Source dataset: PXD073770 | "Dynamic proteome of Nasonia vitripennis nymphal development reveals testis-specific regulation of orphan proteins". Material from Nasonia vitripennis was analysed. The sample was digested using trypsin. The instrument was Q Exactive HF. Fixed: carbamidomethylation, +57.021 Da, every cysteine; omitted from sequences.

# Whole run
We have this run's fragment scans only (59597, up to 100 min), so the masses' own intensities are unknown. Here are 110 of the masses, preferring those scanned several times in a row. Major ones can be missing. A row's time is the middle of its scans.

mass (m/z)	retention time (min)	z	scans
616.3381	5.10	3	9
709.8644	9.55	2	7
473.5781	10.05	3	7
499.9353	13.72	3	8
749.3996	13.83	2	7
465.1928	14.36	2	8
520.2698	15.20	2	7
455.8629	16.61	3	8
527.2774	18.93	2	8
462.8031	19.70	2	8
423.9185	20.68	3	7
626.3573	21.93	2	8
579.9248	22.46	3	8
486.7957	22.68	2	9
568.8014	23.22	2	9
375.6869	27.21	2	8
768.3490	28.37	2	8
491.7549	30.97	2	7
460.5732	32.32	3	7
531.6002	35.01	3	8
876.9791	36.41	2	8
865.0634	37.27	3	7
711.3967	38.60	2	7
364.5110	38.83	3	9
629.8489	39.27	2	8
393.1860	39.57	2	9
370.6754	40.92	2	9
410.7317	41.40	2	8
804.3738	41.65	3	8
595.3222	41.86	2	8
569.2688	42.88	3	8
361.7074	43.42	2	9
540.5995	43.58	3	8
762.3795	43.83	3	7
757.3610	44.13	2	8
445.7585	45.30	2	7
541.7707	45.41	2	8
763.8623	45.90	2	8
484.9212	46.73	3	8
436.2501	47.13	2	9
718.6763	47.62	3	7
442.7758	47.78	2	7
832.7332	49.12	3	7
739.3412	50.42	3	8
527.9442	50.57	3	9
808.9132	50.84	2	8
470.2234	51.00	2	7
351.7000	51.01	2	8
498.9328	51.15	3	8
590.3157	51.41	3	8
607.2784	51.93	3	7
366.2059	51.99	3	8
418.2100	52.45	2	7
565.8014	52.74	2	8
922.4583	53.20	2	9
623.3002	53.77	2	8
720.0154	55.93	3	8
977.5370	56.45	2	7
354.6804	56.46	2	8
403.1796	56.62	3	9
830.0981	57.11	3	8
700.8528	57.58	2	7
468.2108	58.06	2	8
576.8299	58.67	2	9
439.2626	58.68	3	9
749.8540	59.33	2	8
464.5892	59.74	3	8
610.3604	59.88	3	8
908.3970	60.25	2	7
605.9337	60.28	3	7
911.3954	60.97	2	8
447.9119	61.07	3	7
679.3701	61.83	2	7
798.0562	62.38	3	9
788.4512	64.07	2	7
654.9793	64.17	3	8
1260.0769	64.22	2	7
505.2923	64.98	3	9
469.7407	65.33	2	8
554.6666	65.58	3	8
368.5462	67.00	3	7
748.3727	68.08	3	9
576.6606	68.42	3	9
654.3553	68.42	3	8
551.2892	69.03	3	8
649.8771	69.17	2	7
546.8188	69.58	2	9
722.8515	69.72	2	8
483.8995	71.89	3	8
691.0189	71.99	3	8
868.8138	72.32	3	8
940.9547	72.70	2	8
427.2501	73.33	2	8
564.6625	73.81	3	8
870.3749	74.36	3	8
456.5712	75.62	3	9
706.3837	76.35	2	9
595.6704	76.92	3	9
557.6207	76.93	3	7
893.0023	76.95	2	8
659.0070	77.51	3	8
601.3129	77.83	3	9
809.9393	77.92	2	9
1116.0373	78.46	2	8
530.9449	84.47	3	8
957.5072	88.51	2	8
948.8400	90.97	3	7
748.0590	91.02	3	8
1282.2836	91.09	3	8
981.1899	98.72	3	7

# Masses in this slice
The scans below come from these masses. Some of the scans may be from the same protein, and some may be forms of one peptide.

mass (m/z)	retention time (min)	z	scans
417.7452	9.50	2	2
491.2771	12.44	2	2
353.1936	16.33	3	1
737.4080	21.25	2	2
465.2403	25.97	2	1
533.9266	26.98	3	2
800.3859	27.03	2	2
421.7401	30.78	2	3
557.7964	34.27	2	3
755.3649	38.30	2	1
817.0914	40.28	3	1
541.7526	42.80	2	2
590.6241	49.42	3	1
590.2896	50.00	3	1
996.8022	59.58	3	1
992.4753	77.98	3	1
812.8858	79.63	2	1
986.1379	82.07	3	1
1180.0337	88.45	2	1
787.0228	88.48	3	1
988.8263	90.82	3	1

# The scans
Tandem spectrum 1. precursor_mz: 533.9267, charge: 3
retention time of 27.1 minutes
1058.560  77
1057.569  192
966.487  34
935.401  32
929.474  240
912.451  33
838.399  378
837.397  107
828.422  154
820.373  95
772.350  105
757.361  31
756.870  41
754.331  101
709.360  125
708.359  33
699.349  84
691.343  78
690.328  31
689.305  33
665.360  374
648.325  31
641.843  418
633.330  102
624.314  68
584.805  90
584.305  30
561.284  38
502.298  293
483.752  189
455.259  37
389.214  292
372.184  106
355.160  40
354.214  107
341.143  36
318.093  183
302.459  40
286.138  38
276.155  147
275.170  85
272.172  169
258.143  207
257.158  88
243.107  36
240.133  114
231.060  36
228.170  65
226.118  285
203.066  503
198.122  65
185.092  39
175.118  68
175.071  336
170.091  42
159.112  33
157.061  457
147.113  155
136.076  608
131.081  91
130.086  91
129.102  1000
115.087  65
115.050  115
Call: SDDPQKTYYLNQK
P(correct): 0.99
From: Heat shock protein 83 (100114164, A0A7M7G1R4)
Annotation:
129.10 y1-18
130.09 y1-17
136.08 imm. Y
147.11 y1
175.07 a2
198.12 int PQ-28
203.07 b2
226.12 int PQ
231.06 int DD
243.11 int NQ
257.16 y2-18
258.14 y2-17
275.17 y2
318.09 b3
341.14 int DPQ
354.21 int PQK
372.18 y3-17
389.21 y3
455.26 int PQKT
502.30 y4
584.31 y9-18^2+
584.81 y9-17^2+
633.33 y10-17^2+
641.84 y10^2+
665.36 y5
699.35 y11^2+
754.33 b7-18
756.87 y12^2+
772.35 b7
828.42 y6
912.45 y7-17
929.47 y7
935.40 b8
1057.57 y8

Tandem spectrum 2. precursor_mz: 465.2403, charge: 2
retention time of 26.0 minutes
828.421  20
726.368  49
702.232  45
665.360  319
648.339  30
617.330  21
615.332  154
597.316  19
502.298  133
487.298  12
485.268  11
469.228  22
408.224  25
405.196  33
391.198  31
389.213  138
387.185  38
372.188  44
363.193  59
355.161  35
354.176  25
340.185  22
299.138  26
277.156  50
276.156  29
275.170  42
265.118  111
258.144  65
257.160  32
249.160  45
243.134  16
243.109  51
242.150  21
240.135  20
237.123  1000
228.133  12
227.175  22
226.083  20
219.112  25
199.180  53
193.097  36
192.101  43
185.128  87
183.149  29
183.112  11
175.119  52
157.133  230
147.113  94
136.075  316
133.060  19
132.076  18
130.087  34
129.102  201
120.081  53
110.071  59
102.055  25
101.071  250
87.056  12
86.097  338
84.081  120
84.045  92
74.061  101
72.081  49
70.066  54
Against scan 1, this peptide measures about 670.29 Da lighter. The peaks in common include that scan's y1, y2, y3, y4, y5 and y6.
Call: TYYLNQK
P(correct): 0.99
From: Heat shock protein 83 (100114164, A0A7M7G1R4)
Annotation:
74.06 a1
84.05 imm. Q-17
84.08 imm. K-17
86.10 imm. L/I
87.06 imm. N
101.07 imm. Q
129.10 y1-18
130.09 y1-17
136.08 imm. Y
147.11 y1
228.13 int LN
237.12 a2
243.11 int NQ
249.16 int YL-28
257.16 y2-18
258.14 y2-17
265.12 b2
275.17 y2
277.16 int YL
372.19 y3-17
389.21 y3
391.20 int YLN
485.27 y4-17
502.30 y4
648.34 y5-17
665.36 y5
828.42 y6

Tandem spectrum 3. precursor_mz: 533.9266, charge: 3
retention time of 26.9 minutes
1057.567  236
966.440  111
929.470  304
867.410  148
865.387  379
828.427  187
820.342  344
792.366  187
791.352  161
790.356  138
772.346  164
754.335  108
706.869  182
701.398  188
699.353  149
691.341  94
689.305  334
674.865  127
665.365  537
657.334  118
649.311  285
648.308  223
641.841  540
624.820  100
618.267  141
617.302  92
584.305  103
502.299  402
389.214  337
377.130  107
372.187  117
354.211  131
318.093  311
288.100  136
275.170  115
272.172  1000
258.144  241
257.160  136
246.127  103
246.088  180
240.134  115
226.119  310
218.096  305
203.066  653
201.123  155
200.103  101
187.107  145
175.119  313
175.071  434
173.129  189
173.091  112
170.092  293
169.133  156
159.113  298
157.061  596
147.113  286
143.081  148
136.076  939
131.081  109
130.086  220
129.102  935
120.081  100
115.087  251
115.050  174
The same precursor as scan 1 and at about the same time. The peaks in common include scan 1's y3, y4, y5, y6, y7, y8, y10^2+ and y11^2+.
Call: SDDPQKTYYLNQK
P(correct): 0.99
From: Heat shock protein 83 (100114164, A0A7M7G1R4)
Annotation:
129.10 y1-18
130.09 y1-17
136.08 imm. Y
147.11 y1
175.07 a2
203.07 b2
257.16 y2-18
258.14 y2-17
275.17 y2
318.09 b3
354.21 int PQK
372.19 y3-17
389.21 y3
502.30 y4
584.31 y9-18^2+
641.84 y10^2+
665.37 y5
699.35 y11^2+
754.34 b7-18
772.35 b7
828.43 y6
929.47 y7
1057.57 y8

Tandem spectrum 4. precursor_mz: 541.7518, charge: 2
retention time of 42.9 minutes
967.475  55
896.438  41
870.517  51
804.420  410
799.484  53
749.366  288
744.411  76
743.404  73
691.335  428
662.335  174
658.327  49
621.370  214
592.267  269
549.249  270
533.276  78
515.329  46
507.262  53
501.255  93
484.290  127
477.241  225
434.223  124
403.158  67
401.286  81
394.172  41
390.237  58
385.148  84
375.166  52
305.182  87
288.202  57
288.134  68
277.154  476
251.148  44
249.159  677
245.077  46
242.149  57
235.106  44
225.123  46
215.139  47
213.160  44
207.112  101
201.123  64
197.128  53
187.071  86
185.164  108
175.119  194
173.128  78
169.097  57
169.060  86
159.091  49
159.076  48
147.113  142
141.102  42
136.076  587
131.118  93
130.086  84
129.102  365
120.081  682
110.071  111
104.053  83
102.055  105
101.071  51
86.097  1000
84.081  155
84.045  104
Call: EGFSLDEGTK
P(correct): 0.99
From: Heat shock protein 83 (100114164, A0A7M7G1R4)
Annotation:
84.05 imm. E-18
84.08 imm. K-17
86.10 imm. L/I
102.06 a1
120.08 imm. F
129.10 y1-18
130.09 y1-17
147.11 y1
159.08 a2
169.06 b2-18
187.07 b2
305.18 y3
403.16 b4-18
434.22 y4
549.25 y5
662.34 y6
749.37 y7
896.44 y8
Further peaks fit a co-eluting peptide: LYIVDTSNR/2 at m/z 540.79, with y1 175.12, b2 277.15, b3 390.24, y4 477.24, y5 592.27, y6 691.34, y7 804.42

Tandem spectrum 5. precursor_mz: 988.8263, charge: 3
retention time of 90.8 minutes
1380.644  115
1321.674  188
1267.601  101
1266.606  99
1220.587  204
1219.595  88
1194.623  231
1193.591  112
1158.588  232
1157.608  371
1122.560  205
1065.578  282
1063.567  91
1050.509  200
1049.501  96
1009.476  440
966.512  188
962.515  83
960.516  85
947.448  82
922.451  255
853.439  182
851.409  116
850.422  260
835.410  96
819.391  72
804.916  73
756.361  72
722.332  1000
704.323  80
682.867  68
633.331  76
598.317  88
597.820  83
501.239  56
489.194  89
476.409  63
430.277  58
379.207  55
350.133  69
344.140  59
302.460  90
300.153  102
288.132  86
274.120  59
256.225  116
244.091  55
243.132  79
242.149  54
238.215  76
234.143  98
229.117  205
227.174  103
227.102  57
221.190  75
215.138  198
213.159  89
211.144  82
Call: KGYEVLYLVEAVDEYALSSIPEFDSK
P(correct): 0.99
From: Heat shock protein 83 (100114164, A0A7M7G1R4)
Annotation:
211.14 int IP
213.16 int VL
227.10 int PE
229.12 int EV
234.14 y2
300.15 int VEA
344.14 int VDE
350.13 int GYE
489.19 int PEFD
597.82 b10^2+
598.32 b10^2+ 13C
633.33 b11^2+
682.87 b12^2+
704.32 y6-18
722.33 y6
804.92 b14^2+
835.41 y7
850.42 y15^2+
853.44 b7
922.45 y8
966.51 b8
1009.48 y9
1065.58 b9
1122.56 y10
1193.59 y11
1194.62 b10

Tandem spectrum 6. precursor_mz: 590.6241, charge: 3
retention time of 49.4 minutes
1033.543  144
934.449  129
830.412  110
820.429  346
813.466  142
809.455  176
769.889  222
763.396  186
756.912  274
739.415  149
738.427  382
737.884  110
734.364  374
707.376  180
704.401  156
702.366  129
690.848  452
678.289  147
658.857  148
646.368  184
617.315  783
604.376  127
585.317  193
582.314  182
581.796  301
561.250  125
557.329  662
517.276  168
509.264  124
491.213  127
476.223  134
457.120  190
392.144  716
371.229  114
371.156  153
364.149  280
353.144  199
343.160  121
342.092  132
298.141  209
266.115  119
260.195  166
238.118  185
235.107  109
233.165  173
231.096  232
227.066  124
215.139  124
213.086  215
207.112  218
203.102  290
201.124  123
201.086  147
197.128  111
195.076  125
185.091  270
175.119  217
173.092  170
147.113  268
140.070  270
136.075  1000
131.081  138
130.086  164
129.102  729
Call: ETASFAENVEQLM(ox)RK with an M+1 precursor
P(correct): 0.99
From: Heat shock protein 83 (100114164, A0A7M7G1R4)
Annotation:
129.10 y1-18
130.09 y1-17
147.11 y1
203.10 a2
213.09 b2-18
231.10 b2
343.16 int ENV
371.16 b4-18
517.28 y8^2+
581.80 y9^2+
585.32 y10-64^2+
617.32 y10^2+
690.85 y11^2+
702.37 y12-64^2+
734.36 y12^2+
737.88 y13-64^2+
769.89 y13^2+
820.43 y6
1033.54 y8

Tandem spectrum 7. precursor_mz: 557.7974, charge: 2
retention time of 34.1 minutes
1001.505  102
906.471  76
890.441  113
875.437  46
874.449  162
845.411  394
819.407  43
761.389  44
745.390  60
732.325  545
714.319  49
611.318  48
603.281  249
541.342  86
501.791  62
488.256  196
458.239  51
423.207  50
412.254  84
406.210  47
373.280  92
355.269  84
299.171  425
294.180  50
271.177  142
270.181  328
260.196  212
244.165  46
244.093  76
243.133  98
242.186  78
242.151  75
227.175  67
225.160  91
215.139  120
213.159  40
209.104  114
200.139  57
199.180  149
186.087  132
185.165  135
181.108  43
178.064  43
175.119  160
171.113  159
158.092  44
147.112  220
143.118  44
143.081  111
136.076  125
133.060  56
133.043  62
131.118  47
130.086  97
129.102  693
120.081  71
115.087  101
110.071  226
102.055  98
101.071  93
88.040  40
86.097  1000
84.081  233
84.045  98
Call: LGVIEDAQNR
P(correct): 0.99
From: Heat shock protein 83 (100114164, A0A7M7G1R4)
Annotation:
84.05 imm. E-18
86.10 imm. L/I
88.04 imm. D
101.07 imm. Q
102.06 imm. E
143.12 a2
158.09 y1-17
171.11 b2
175.12 y1
242.19 a3
270.18 b3
423.21 y7^2+
488.26 y4
603.28 y5
714.32 y6-18
732.33 y6
845.41 y7
1001.51 y9

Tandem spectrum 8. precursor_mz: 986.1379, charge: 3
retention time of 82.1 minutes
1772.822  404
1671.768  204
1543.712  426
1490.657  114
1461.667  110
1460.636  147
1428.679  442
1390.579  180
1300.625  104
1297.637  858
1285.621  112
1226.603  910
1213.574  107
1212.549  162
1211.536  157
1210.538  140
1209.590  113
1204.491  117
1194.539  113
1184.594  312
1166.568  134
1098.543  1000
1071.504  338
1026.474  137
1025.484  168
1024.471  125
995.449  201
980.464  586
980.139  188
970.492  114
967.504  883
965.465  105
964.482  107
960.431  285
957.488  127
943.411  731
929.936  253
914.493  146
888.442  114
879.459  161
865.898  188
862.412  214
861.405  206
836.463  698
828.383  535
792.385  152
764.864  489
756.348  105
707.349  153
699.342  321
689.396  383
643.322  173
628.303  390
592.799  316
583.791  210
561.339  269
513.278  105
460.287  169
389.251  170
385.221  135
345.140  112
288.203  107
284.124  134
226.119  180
Call: RVEQDAEDKITQDMAQMMFQTATLR
P(correct): 0.99
From: Heat shock protein 83 (100114164, A0A7M7G1R4)
Annotation:
288.20 y2
345.14 int TQD
385.22 b3
389.25 y3
460.29 y4
513.28 b4
561.34 y5
583.79 b10-18^2+
592.80 b10^2+
628.30 b5
643.32 b11^2+
689.40 y6
699.34 b6
707.35 b12^2+
756.35 b13-17^2+
764.86 b13^2+
828.38 b7
836.46 y7
865.90 b15^2+
929.94 b16^2+
943.41 b8
967.50 y8
980.14 prec-18^3+
980.46 prec-17^3+
995.45 b17^2+
1071.50 b9
1098.54 y9
1166.57 b10-18
1184.59 b10
1213.57 y21-18^2+
1226.60 y10
1297.64 y11
1428.68 y12
1543.71 y13
1671.77 y14
1772.82 y15

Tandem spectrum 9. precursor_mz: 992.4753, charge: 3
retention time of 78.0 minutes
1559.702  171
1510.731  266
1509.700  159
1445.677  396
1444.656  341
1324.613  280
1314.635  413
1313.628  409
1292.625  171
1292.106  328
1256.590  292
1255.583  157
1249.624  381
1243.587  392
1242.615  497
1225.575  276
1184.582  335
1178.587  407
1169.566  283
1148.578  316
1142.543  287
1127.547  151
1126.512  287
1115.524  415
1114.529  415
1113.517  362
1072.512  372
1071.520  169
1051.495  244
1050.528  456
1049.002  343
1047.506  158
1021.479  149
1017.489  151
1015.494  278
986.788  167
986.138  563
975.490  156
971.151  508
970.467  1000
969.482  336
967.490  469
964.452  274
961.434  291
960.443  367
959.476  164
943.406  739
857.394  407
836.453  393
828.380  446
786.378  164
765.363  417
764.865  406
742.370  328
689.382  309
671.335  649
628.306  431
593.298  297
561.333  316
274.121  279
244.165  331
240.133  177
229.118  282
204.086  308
Call: RVEQDAEDKITQDMAQM(ox)MFQTATLR with an M+3 precursor
P(correct): 0.85
Other candidates: RVEQDAEDKITQDMAQMM(ox)FQTATLR with an M+3 precursor - 0.15
From: Heat shock protein 83 (100114164, A0A7M7G1R4)
Annotation for the leading candidate:
561.33 y5
628.31 b5
689.38 y6
764.87 b13^2+
765.36 b13^2+ 13C
828.38 b7
836.45 y7
857.39 b15-17^2+
943.41 b8
967.49 y8
1015.49 y17^2+
1050.53 y9-64
1071.52 b9
1114.53 y9
1115.52 y9 13C
1178.59 y10-64
1184.58 b10
1225.58 y10-17
1242.62 y10
1249.62 y11-64
1313.63 y11
1314.64 y11 13C
1444.66 y12
1510.73 b13-18
1559.70 y13

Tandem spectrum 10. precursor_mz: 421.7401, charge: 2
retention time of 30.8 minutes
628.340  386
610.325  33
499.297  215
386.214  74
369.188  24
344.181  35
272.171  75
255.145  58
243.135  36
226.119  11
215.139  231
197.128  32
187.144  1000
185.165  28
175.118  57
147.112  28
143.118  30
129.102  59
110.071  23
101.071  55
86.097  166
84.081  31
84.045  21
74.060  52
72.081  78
Call: TLEINPR
P(correct): 0.99
From: Heat shock protein 83 (100114164, A0A7M7G1R4)
Annotation:
74.06 a1
84.05 imm. E-18
86.10 imm. L/I
175.12 y1
187.14 a2
197.13 b2-18
215.14 b2
243.14 int LE
255.15 y2-17
272.17 y2
344.18 b3
369.19 y3-17
386.21 y3
499.30 y4
610.33 y5-18
628.34 y5

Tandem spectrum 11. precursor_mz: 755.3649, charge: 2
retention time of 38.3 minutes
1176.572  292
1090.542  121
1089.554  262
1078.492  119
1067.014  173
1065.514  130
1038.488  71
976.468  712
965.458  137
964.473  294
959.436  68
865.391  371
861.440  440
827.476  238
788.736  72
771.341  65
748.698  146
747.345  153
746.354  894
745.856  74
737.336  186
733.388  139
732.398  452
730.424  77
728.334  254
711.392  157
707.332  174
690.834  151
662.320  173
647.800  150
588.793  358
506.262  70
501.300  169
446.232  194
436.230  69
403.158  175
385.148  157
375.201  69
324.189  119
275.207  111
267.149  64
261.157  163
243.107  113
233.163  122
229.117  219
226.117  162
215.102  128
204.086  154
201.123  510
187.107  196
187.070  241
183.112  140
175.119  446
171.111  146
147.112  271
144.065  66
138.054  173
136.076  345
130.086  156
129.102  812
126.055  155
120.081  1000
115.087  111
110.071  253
Relative to scan 4, the neutral mass is about 427.23 Da heavier. The peaks in common include that scan's b2. Shifted by that mass: scan 4's y3 to 732.40 (y7 here), y4 to 861.44 (y8 here), y5 to 976.47 (y9 here), y6 to 1089.55 (y10 here), y7 to 1176.57 (y11 here).
Call: EGFSLDEGTKAAER
P(correct): 0.99
From: Heat shock protein 83 (100114164, A0A7M7G1R4)
Annotation:
120.08 imm. F
175.12 y1
183.11 int SL-18
187.07 b2
201.12 int SL
229.12 int LD
375.20 y3
403.16 b4-18
446.23 y4
588.79 y11^2+
662.32 y12^2+
690.83 y13^2+
732.40 y7
746.35 prec-18^2+
861.44 y8
959.44 y9-17
976.47 y9
1089.55 y10
1176.57 y11

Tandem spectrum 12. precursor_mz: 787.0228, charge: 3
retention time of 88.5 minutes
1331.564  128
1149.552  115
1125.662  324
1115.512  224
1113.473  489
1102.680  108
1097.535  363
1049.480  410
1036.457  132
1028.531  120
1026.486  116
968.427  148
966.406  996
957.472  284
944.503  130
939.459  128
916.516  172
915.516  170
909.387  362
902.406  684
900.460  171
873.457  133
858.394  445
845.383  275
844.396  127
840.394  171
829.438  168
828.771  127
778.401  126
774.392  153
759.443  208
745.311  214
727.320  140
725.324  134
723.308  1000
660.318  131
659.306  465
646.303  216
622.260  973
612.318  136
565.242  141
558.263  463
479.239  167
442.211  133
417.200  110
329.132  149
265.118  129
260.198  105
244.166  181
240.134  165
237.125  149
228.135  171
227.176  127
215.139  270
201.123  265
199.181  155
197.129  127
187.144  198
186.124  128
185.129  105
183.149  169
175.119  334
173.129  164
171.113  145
Call: LTDSPCALVASMFGWTGNM(ox)ER
P(correct): 0.99
From: Heat shock protein 83 (100114164, A0A7M7G1R4)
Annotation:
171.11 int VA
175.12 y1
185.13 int AL
187.14 a2
197.13 b2-18
215.14 b2
417.20 b4
442.21 int PCAL
558.26 y5-64
565.24 y4
612.32 int PCALVA
622.26 y5
659.31 y6-64
723.31 y6
727.32 b7-18
745.31 b7
840.39 b8-18
845.38 y7-64
858.39 b8
902.41 y8-64
909.39 y7
939.46 b9-18
957.47 b9
966.41 y8
1049.48 y9-64
1097.54 b11-18
1113.47 y9
1331.56 y11

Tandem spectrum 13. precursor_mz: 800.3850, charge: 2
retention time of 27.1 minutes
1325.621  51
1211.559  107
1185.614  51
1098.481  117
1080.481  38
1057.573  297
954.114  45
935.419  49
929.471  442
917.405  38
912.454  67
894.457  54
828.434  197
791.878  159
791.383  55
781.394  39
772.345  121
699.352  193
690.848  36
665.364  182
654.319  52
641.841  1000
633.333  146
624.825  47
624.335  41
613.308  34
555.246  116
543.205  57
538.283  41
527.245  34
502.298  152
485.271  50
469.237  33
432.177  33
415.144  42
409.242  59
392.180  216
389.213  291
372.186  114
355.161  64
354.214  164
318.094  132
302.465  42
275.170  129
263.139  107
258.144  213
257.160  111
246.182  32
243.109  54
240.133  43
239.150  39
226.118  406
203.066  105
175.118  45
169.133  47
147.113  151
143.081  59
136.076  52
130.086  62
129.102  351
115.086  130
The same neutral mass as scan 3, in a different charge state and at about the same time. Recurring here: scan 3's y3, y4, y5, y6, y7, y8, y10^2+ and y11^2+.
Call: SDDPQKTYYLNQK
P(correct): 0.99
From: Heat shock protein 83 (100114164, A0A7M7G1R4)
Annotation:
129.10 y1-18
130.09 y1-17
136.08 imm. Y
147.11 y1
203.07 b2
226.12 int PQ
243.11 int NQ
257.16 y2-18
258.14 y2-17
275.17 y2
318.09 b3
354.21 int PQK
372.19 y3-17
389.21 y3
415.14 b4
469.24 int DPQK
485.27 y4-17
502.30 y4
543.21 b5
633.33 y10-17^2+
641.84 y10^2+
665.36 y5
690.85 y11-17^2+
699.35 y11^2+
772.35 b7
791.38 prec-18^2+
791.88 prec-17^2+
828.43 y6
912.45 y7-17
917.41 b8-18
929.47 y7
935.42 b8
1057.57 y8
1080.48 b9-18
1098.48 b9
1185.61 y9
1211.56 b10
1325.62 b11

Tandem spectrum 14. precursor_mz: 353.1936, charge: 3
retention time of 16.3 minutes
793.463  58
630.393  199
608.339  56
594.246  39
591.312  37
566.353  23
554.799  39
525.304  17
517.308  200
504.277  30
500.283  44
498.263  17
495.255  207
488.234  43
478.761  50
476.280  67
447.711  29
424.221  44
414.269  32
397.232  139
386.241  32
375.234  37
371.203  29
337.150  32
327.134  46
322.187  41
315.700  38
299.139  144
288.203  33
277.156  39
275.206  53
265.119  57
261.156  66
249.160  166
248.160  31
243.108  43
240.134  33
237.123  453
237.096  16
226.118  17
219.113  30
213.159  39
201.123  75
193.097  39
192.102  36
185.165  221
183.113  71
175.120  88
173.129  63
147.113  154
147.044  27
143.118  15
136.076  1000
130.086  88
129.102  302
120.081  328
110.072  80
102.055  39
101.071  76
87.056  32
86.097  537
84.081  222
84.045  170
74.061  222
Against scan 2, the neutral mass is about 128.09 Da heavier. The peaks in common include that scan's b2 and y1. Shifted by that mass: that scan's y3 to 517.31 (y4 here), y4 to 630.39 (y5 here), y5 to 793.46 (y6 here).
Call: TYYLNQKK
P(correct): 0.99
From: Heat shock protein 83 (100114164, A0A7M7G1R4)
Annotation:
74.06 y1^2+
84.05 imm. Q-17
84.08 imm. K-17
86.10 imm. L/I
87.06 imm. N
101.07 imm. Q
129.10 y1-18
130.09 y1-17
136.08 imm. Y
147.11 y1
237.12 a2
243.11 int NQ
249.16 int YL-28
265.12 b2
275.21 y2
277.16 int YL
299.14 int YY-28
315.70 y5^2+
327.13 int YY
371.20 int NQK
386.24 y3-17
397.23 y6^2+
478.76 y7^2+
500.28 y4-17
517.31 y4
630.39 y5
793.46 y6

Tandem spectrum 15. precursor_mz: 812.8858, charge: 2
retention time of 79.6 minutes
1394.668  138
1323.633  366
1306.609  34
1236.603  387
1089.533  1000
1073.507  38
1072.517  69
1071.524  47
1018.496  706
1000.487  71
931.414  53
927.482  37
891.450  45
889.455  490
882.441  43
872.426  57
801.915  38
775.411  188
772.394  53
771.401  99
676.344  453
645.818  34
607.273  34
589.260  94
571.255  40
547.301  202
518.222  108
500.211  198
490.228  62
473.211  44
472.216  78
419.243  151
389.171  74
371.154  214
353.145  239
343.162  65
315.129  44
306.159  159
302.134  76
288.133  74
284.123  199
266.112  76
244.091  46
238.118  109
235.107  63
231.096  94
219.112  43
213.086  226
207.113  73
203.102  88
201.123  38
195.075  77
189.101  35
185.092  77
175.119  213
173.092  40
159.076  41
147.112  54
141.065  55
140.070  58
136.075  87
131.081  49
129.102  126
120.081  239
Call: ETASFAENVEQLMR
P(correct): 0.99
From: Heat shock protein 83 (100114164, A0A7M7G1R4)
Annotation:
120.08 imm. F
131.08 int AS-28
141.07 int AS-18
159.08 int AS
173.09 int TA
175.12 y1
203.10 a2
207.11 int SF-28
213.09 b2-18
219.11 int FA
231.10 b2
235.11 int SF
244.09 int EN
284.12 b3-18
302.13 b3
306.16 y2
315.13 int AEN
343.16 int ENV
371.15 b4-18
419.24 y3
518.22 b5-18
547.30 y4
589.26 b6-18
607.27 b6
676.34 y5
775.41 y6
872.43 y7-17
889.46 y7
931.41 b9-18
1000.49 y8-18
1018.50 y8
1071.52 y9-18
1072.52 y9-17
1089.53 y9
1236.60 y10
1306.61 y11-17
1323.63 y11
1394.67 y12

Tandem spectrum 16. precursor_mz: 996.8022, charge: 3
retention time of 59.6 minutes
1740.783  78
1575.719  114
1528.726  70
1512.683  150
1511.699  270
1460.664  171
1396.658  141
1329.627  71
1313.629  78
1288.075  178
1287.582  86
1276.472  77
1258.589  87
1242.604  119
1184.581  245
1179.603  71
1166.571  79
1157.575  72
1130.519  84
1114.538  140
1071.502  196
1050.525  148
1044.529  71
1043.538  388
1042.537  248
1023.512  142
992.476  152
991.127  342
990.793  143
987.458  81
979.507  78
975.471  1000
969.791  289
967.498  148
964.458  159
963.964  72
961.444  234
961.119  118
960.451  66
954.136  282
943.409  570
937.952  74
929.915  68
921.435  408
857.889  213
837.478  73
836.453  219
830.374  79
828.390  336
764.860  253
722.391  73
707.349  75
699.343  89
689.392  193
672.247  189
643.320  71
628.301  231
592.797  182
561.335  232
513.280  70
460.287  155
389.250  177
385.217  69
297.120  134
Relative to scan 8, this peptide measures about 31.99 Da heavier. The peaks in common include that scan's b12^2+, b13^2+, b16^2+, y3, y4, y5, y6 and y7. Moved by the same mass: scan 8's y9 to 1130.52, y10 to 1258.59, y11 to 1329.63, y12 to 1460.66, y13 to 1575.72.
Call: RVEQDAEDKITQDMAQM(ox)M(ox)FQTATLR
P(correct): 0.60
Other candidates: RVEQDAEDKITQDM(ox)AQM(ox)MFQTATLR - 0.35
From: Heat shock protein 83 (100114164, A0A7M7G1R4)
Annotation for the leading candidate:
385.22 b3
389.25 y3
460.29 y4
513.28 b4
561.34 y5
592.80 b10^2+
628.30 b5
643.32 b11^2+
689.39 y6
699.34 b6
707.35 b12^2+
764.86 b13^2+
828.39 b7
830.37 b14^2+
836.45 y7
929.92 b16^2+
943.41 b8
975.47 prec-64^3+
990.79 prec-18^3+
991.13 prec-17^3+
1071.50 b9
1130.52 y9
1166.57 b10-18
1184.58 b10
1258.59 y10
1329.63 y11
1396.66 b12-17
1460.66 y12
1511.70 b13-17
1528.73 b13
1575.72 y13

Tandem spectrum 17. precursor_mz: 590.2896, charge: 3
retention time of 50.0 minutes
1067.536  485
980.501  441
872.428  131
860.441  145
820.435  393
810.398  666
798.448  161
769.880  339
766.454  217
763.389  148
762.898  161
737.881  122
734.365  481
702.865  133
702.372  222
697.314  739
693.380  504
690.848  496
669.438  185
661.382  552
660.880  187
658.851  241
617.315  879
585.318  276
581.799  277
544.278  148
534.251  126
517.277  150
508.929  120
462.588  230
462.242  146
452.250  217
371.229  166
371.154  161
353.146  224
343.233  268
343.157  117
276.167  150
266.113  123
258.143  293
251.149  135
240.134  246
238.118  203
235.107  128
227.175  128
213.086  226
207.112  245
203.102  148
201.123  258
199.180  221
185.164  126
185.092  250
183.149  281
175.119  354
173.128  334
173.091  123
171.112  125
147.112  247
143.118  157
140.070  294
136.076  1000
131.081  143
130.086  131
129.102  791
Call: ETASFAENVEQLM(ox)RK
P(correct): 0.99
From: Heat shock protein 83 (100114164, A0A7M7G1R4)
Annotation:
129.10 y1-18
130.09 y1-17
147.11 y1
203.10 a2
213.09 b2-18
371.15 b4-18
517.28 y8^2+
581.80 y9^2+
585.32 y10-64^2+
617.32 y10^2+
658.85 y11-64^2+
690.85 y11^2+
734.37 y12^2+
737.88 y13-64^2+
769.88 y13^2+
820.44 y6

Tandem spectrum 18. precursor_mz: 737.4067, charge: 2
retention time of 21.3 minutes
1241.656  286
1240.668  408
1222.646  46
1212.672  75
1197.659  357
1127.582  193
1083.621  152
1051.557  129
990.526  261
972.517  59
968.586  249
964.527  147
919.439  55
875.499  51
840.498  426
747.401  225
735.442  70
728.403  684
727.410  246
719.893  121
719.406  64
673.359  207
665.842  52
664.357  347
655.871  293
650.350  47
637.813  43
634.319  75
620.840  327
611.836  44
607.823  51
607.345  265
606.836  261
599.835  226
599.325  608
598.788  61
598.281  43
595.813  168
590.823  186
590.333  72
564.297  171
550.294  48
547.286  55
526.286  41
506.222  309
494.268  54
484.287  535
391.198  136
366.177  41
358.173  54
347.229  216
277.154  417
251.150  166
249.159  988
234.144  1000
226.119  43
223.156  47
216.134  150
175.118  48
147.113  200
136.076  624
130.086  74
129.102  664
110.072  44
Call: YLNDKLKDHISK
P(correct): 0.99
From: Heat shock protein 83 (100114164, A0A7M7G1R4)
Annotation:
110.07 imm. H
129.10 y1-18
130.09 y1-17
136.08 imm. Y
147.11 y1
216.13 y2-18
223.16 int HI-28
234.14 y2
249.16 a2
251.15 int HI
277.15 b2
347.23 y3
358.17 int NDK
366.18 int DHI
391.20 b3
484.29 y4
494.27 int LKDH
506.22 b4
564.30 b9^2+
590.33 y10-18^2+
590.82 y10-17^2+
611.84 b10-18^2+
620.84 b10^2+
634.32 b5
655.87 y11^2+
664.36 b11^2+
719.41 a6
727.41 y6
728.40 prec-18^2+
747.40 b6
840.50 y7
875.50 b7
968.59 y8
972.52 b8-18
990.53 b8
1083.62 y9
1127.58 b9
1197.66 y10
1212.67 a10
1222.65 b10-18
1240.67 b10

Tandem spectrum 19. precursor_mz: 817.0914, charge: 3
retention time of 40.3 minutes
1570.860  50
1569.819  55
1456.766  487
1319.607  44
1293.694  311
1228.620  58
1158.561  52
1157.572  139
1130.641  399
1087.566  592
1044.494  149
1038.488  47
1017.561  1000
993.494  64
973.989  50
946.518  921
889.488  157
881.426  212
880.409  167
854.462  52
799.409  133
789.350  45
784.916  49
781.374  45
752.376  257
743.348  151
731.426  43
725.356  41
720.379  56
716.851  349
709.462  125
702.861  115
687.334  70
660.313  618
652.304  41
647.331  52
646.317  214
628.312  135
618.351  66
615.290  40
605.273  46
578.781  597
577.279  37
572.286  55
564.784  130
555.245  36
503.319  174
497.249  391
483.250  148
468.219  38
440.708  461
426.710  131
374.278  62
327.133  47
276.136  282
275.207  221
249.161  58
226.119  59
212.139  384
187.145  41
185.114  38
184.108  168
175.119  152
Call: M(ox)KPNQQHIYYIAGASIDEVKK
P(correct): 0.99
From: Heat shock protein 83 (100114164, A0A7M7G1R4)
Annotation:
212.14 b2-64
275.21 y2
276.14 b2
327.13 int YY
374.28 y3
440.71 b7^2+
468.22 int PNQQ
497.25 b8^2+
503.32 y4
577.28 int HIYY
578.78 b9^2+
615.29 b5
618.35 y5
660.31 b10^2+
716.85 b11^2+
720.38 y13-17^2+
731.43 y6
743.35 b6
752.38 b12^2+
880.41 b7
889.49 y8
946.52 y9
973.99 b17^2+
993.49 b8
1017.56 y10
1038.49 b18^2+
1087.57 y19^2+
1130.64 y11
1293.69 y12
1319.61 b10
1456.77 y13

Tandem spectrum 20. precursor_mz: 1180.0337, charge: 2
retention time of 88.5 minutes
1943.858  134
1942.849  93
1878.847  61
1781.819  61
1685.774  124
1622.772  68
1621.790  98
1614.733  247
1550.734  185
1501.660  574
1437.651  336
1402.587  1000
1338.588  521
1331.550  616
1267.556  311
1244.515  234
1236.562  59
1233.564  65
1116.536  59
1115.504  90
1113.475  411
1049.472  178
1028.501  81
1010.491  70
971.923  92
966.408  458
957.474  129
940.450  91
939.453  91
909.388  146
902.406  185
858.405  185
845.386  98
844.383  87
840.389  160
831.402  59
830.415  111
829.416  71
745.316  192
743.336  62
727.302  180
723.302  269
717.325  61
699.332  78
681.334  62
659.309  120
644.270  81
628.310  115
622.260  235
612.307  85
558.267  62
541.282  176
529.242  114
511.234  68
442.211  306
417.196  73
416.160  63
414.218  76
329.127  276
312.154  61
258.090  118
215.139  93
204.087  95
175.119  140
The same neutral mass as scan 12, in a different charge state and at about the same time. Shared peaks include that scan's b9, y1, y5, y6, y7, y8, y9 and y11.
Call: LTDSPCALVASMFGWTGNM(ox)ER
P(correct): 0.99
From: Heat shock protein 83 (100114164, A0A7M7G1R4)
Annotation:
175.12 y1
215.14 b2
258.09 int PC
312.15 b3-18
329.13 int PCA
416.16 int SPCA
417.20 b4
442.21 int PCAL
541.28 int PCALV
622.26 y5
659.31 y6-64
717.33 a7
723.30 y6
727.30 b7-18
745.32 b7
840.39 b8-18
845.39 y7-64
858.41 b8
902.41 y8-64
909.39 y7
939.45 b9-18
940.45 b9-18 13C
957.47 b9
966.41 y8
971.92 y17^2+
1010.49 b10-18
1028.50 b10
1049.47 y9-64
1113.48 y9
1244.52 y10
1267.56 y11-64
1331.55 y11
1338.59 y12-64
1402.59 y12
1437.65 y13-64
1501.66 y13
1550.73 y14-64
1614.73 y14
1685.77 y15
1878.85 y17-64
1942.85 y17
1943.86 y17 13C

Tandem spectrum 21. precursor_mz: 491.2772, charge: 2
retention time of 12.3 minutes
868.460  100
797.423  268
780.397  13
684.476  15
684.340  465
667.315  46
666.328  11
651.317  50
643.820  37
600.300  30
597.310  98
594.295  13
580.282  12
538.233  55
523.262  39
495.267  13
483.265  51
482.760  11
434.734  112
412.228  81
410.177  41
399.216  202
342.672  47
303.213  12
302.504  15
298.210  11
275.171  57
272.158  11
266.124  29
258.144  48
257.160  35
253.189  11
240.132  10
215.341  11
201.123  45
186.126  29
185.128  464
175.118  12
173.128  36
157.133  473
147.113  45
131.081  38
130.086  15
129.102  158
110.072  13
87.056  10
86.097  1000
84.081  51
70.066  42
Call: LAISNAHQK
P(correct): 0.99
From: Heat shock protein 83 (100114164, A0A7M7G1R4)
Annotation:
84.08 imm. K-17
86.10 imm. L/I
87.06 imm. N
110.07 imm. H
129.10 y1-18
130.09 y1-17
147.11 y1
157.13 a2
173.13 int IS-28
185.13 b2
201.12 int IS
257.16 y2-18
258.14 y2-17
266.12 int HQ
272.16 int AIS
275.17 y2
298.21 b3
342.67 y6^2+
399.22 y7^2+
410.18 int SNAH
412.23 y3
434.73 y8^2+
482.76 prec-17^2+
483.27 y4
580.28 y5-17
597.31 y5
666.33 y6-18
667.32 y6-17
684.34 y6
780.40 y7-17
797.42 y7
868.46 y8

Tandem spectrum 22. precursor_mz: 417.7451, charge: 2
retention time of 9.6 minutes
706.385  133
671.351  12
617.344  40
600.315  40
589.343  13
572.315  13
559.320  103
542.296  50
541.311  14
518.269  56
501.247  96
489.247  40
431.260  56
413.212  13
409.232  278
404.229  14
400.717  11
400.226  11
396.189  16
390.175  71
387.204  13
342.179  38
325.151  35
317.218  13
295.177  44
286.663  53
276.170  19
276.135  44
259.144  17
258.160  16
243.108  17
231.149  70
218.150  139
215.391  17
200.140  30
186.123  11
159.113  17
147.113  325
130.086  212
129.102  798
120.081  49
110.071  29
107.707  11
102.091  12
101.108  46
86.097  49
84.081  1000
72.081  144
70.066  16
Call: KFQNVAK
P(correct): 0.99
From: Heat shock protein 83 (100114164, A0A7M7G1R4)
Annotation:
72.08 imm. V
84.08 imm. K-17
101.11 a1
120.08 imm. F
129.10 y1-18
130.09 y1-17
147.11 y1
200.14 y2-18
218.15 y2
243.11 int QN
258.16 b2-18
259.14 b2-17
276.14 int FQ
276.17 b2
317.22 y3
342.18 int QNV
387.20 b3-17
390.18 int FQN
404.23 b3
409.23 prec-17^2+
413.21 int QNVA
431.26 y4
489.25 int FQNV
501.25 b4-17
518.27 b4
542.30 y5-17
559.32 y5
589.34 a5
600.32 b5-17
617.34 b5
671.35 b6-17
706.39 y6

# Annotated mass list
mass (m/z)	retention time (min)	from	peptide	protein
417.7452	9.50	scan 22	KFQNVAK	Heat shock protein 83 (A0A7M7G1R4)
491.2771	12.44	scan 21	LAISNAHQK	Heat shock protein 83 (A0A7M7G1R4)
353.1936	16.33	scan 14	TYYLNQKK	Heat shock protein 83 (A0A7M7G1R4)
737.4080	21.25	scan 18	YLNDKLKDHISK	Heat shock protein 83 (A0A7M7G1R4)
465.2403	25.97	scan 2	TYYLNQK	Heat shock protein 83 (A0A7M7G1R4)
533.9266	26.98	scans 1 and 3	SDDPQKTYYLNQK	Heat shock protein 83 (A0A7M7G1R4)
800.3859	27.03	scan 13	SDDPQKTYYLNQK	Heat shock protein 83 (A0A7M7G1R4)
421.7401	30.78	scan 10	TLEINPR	Heat shock protein 83 (A0A7M7G1R4)
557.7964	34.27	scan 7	LGVIEDAQNR	Heat shock protein 83 (A0A7M7G1R4)
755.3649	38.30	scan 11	EGFSLDEGTKAAER	Heat shock protein 83 (A0A7M7G1R4)
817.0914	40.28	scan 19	M(ox)KPNQQHIYYIAGASIDEVKK	Heat shock protein 83 (A0A7M7G1R4)
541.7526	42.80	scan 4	EGFSLDEGTK	Heat shock protein 83 (A0A7M7G1R4)
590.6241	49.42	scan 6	ETASFAENVEQLM(ox)RK with an M+1 precursor	Heat shock protein 83 (A0A7M7G1R4)
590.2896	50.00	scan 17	ETASFAENVEQLM(ox)RK	Heat shock protein 83 (A0A7M7G1R4)
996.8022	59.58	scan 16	RVEQDAEDKITQDMAQM(ox)M(ox)FQTATLR (site uncertain)	Heat shock protein 83 (A0A7M7G1R4)
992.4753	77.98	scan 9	RVEQDAEDKITQDMAQM(ox)MFQTATLR with an M+3 precursor (site uncertain)	Heat shock protein 83 (A0A7M7G1R4)
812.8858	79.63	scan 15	ETASFAENVEQLMR	Heat shock protein 83 (A0A7M7G1R4)
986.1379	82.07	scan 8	RVEQDAEDKITQDMAQMMFQTATLR	Heat shock protein 83 (A0A7M7G1R4)
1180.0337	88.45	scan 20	LTDSPCALVASMFGWTGNM(ox)ER	Heat shock protein 83 (A0A7M7G1R4)
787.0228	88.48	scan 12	LTDSPCALVASMFGWTGNM(ox)ER	Heat shock protein 83 (A0A7M7G1R4)
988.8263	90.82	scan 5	KGYEVLYLVEAVDEYALSSIPEFDSK	Heat shock protein 83 (A0A7M7G1R4)

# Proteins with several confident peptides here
- Scans 1, 2, 3, 4, 5, 6, 7, 8, 9, 10, 11, 12, 13, 14, 15, 16, 17, 18, 19, 20, 21 and 22: 16 peptides of Heat shock protein 83 (100114164, A0A7M7G1R4). These scans cover residues 497-506, 533-553, 563-609, 623-634, 641-691, 701-725 and 732-746 of its 790 residues.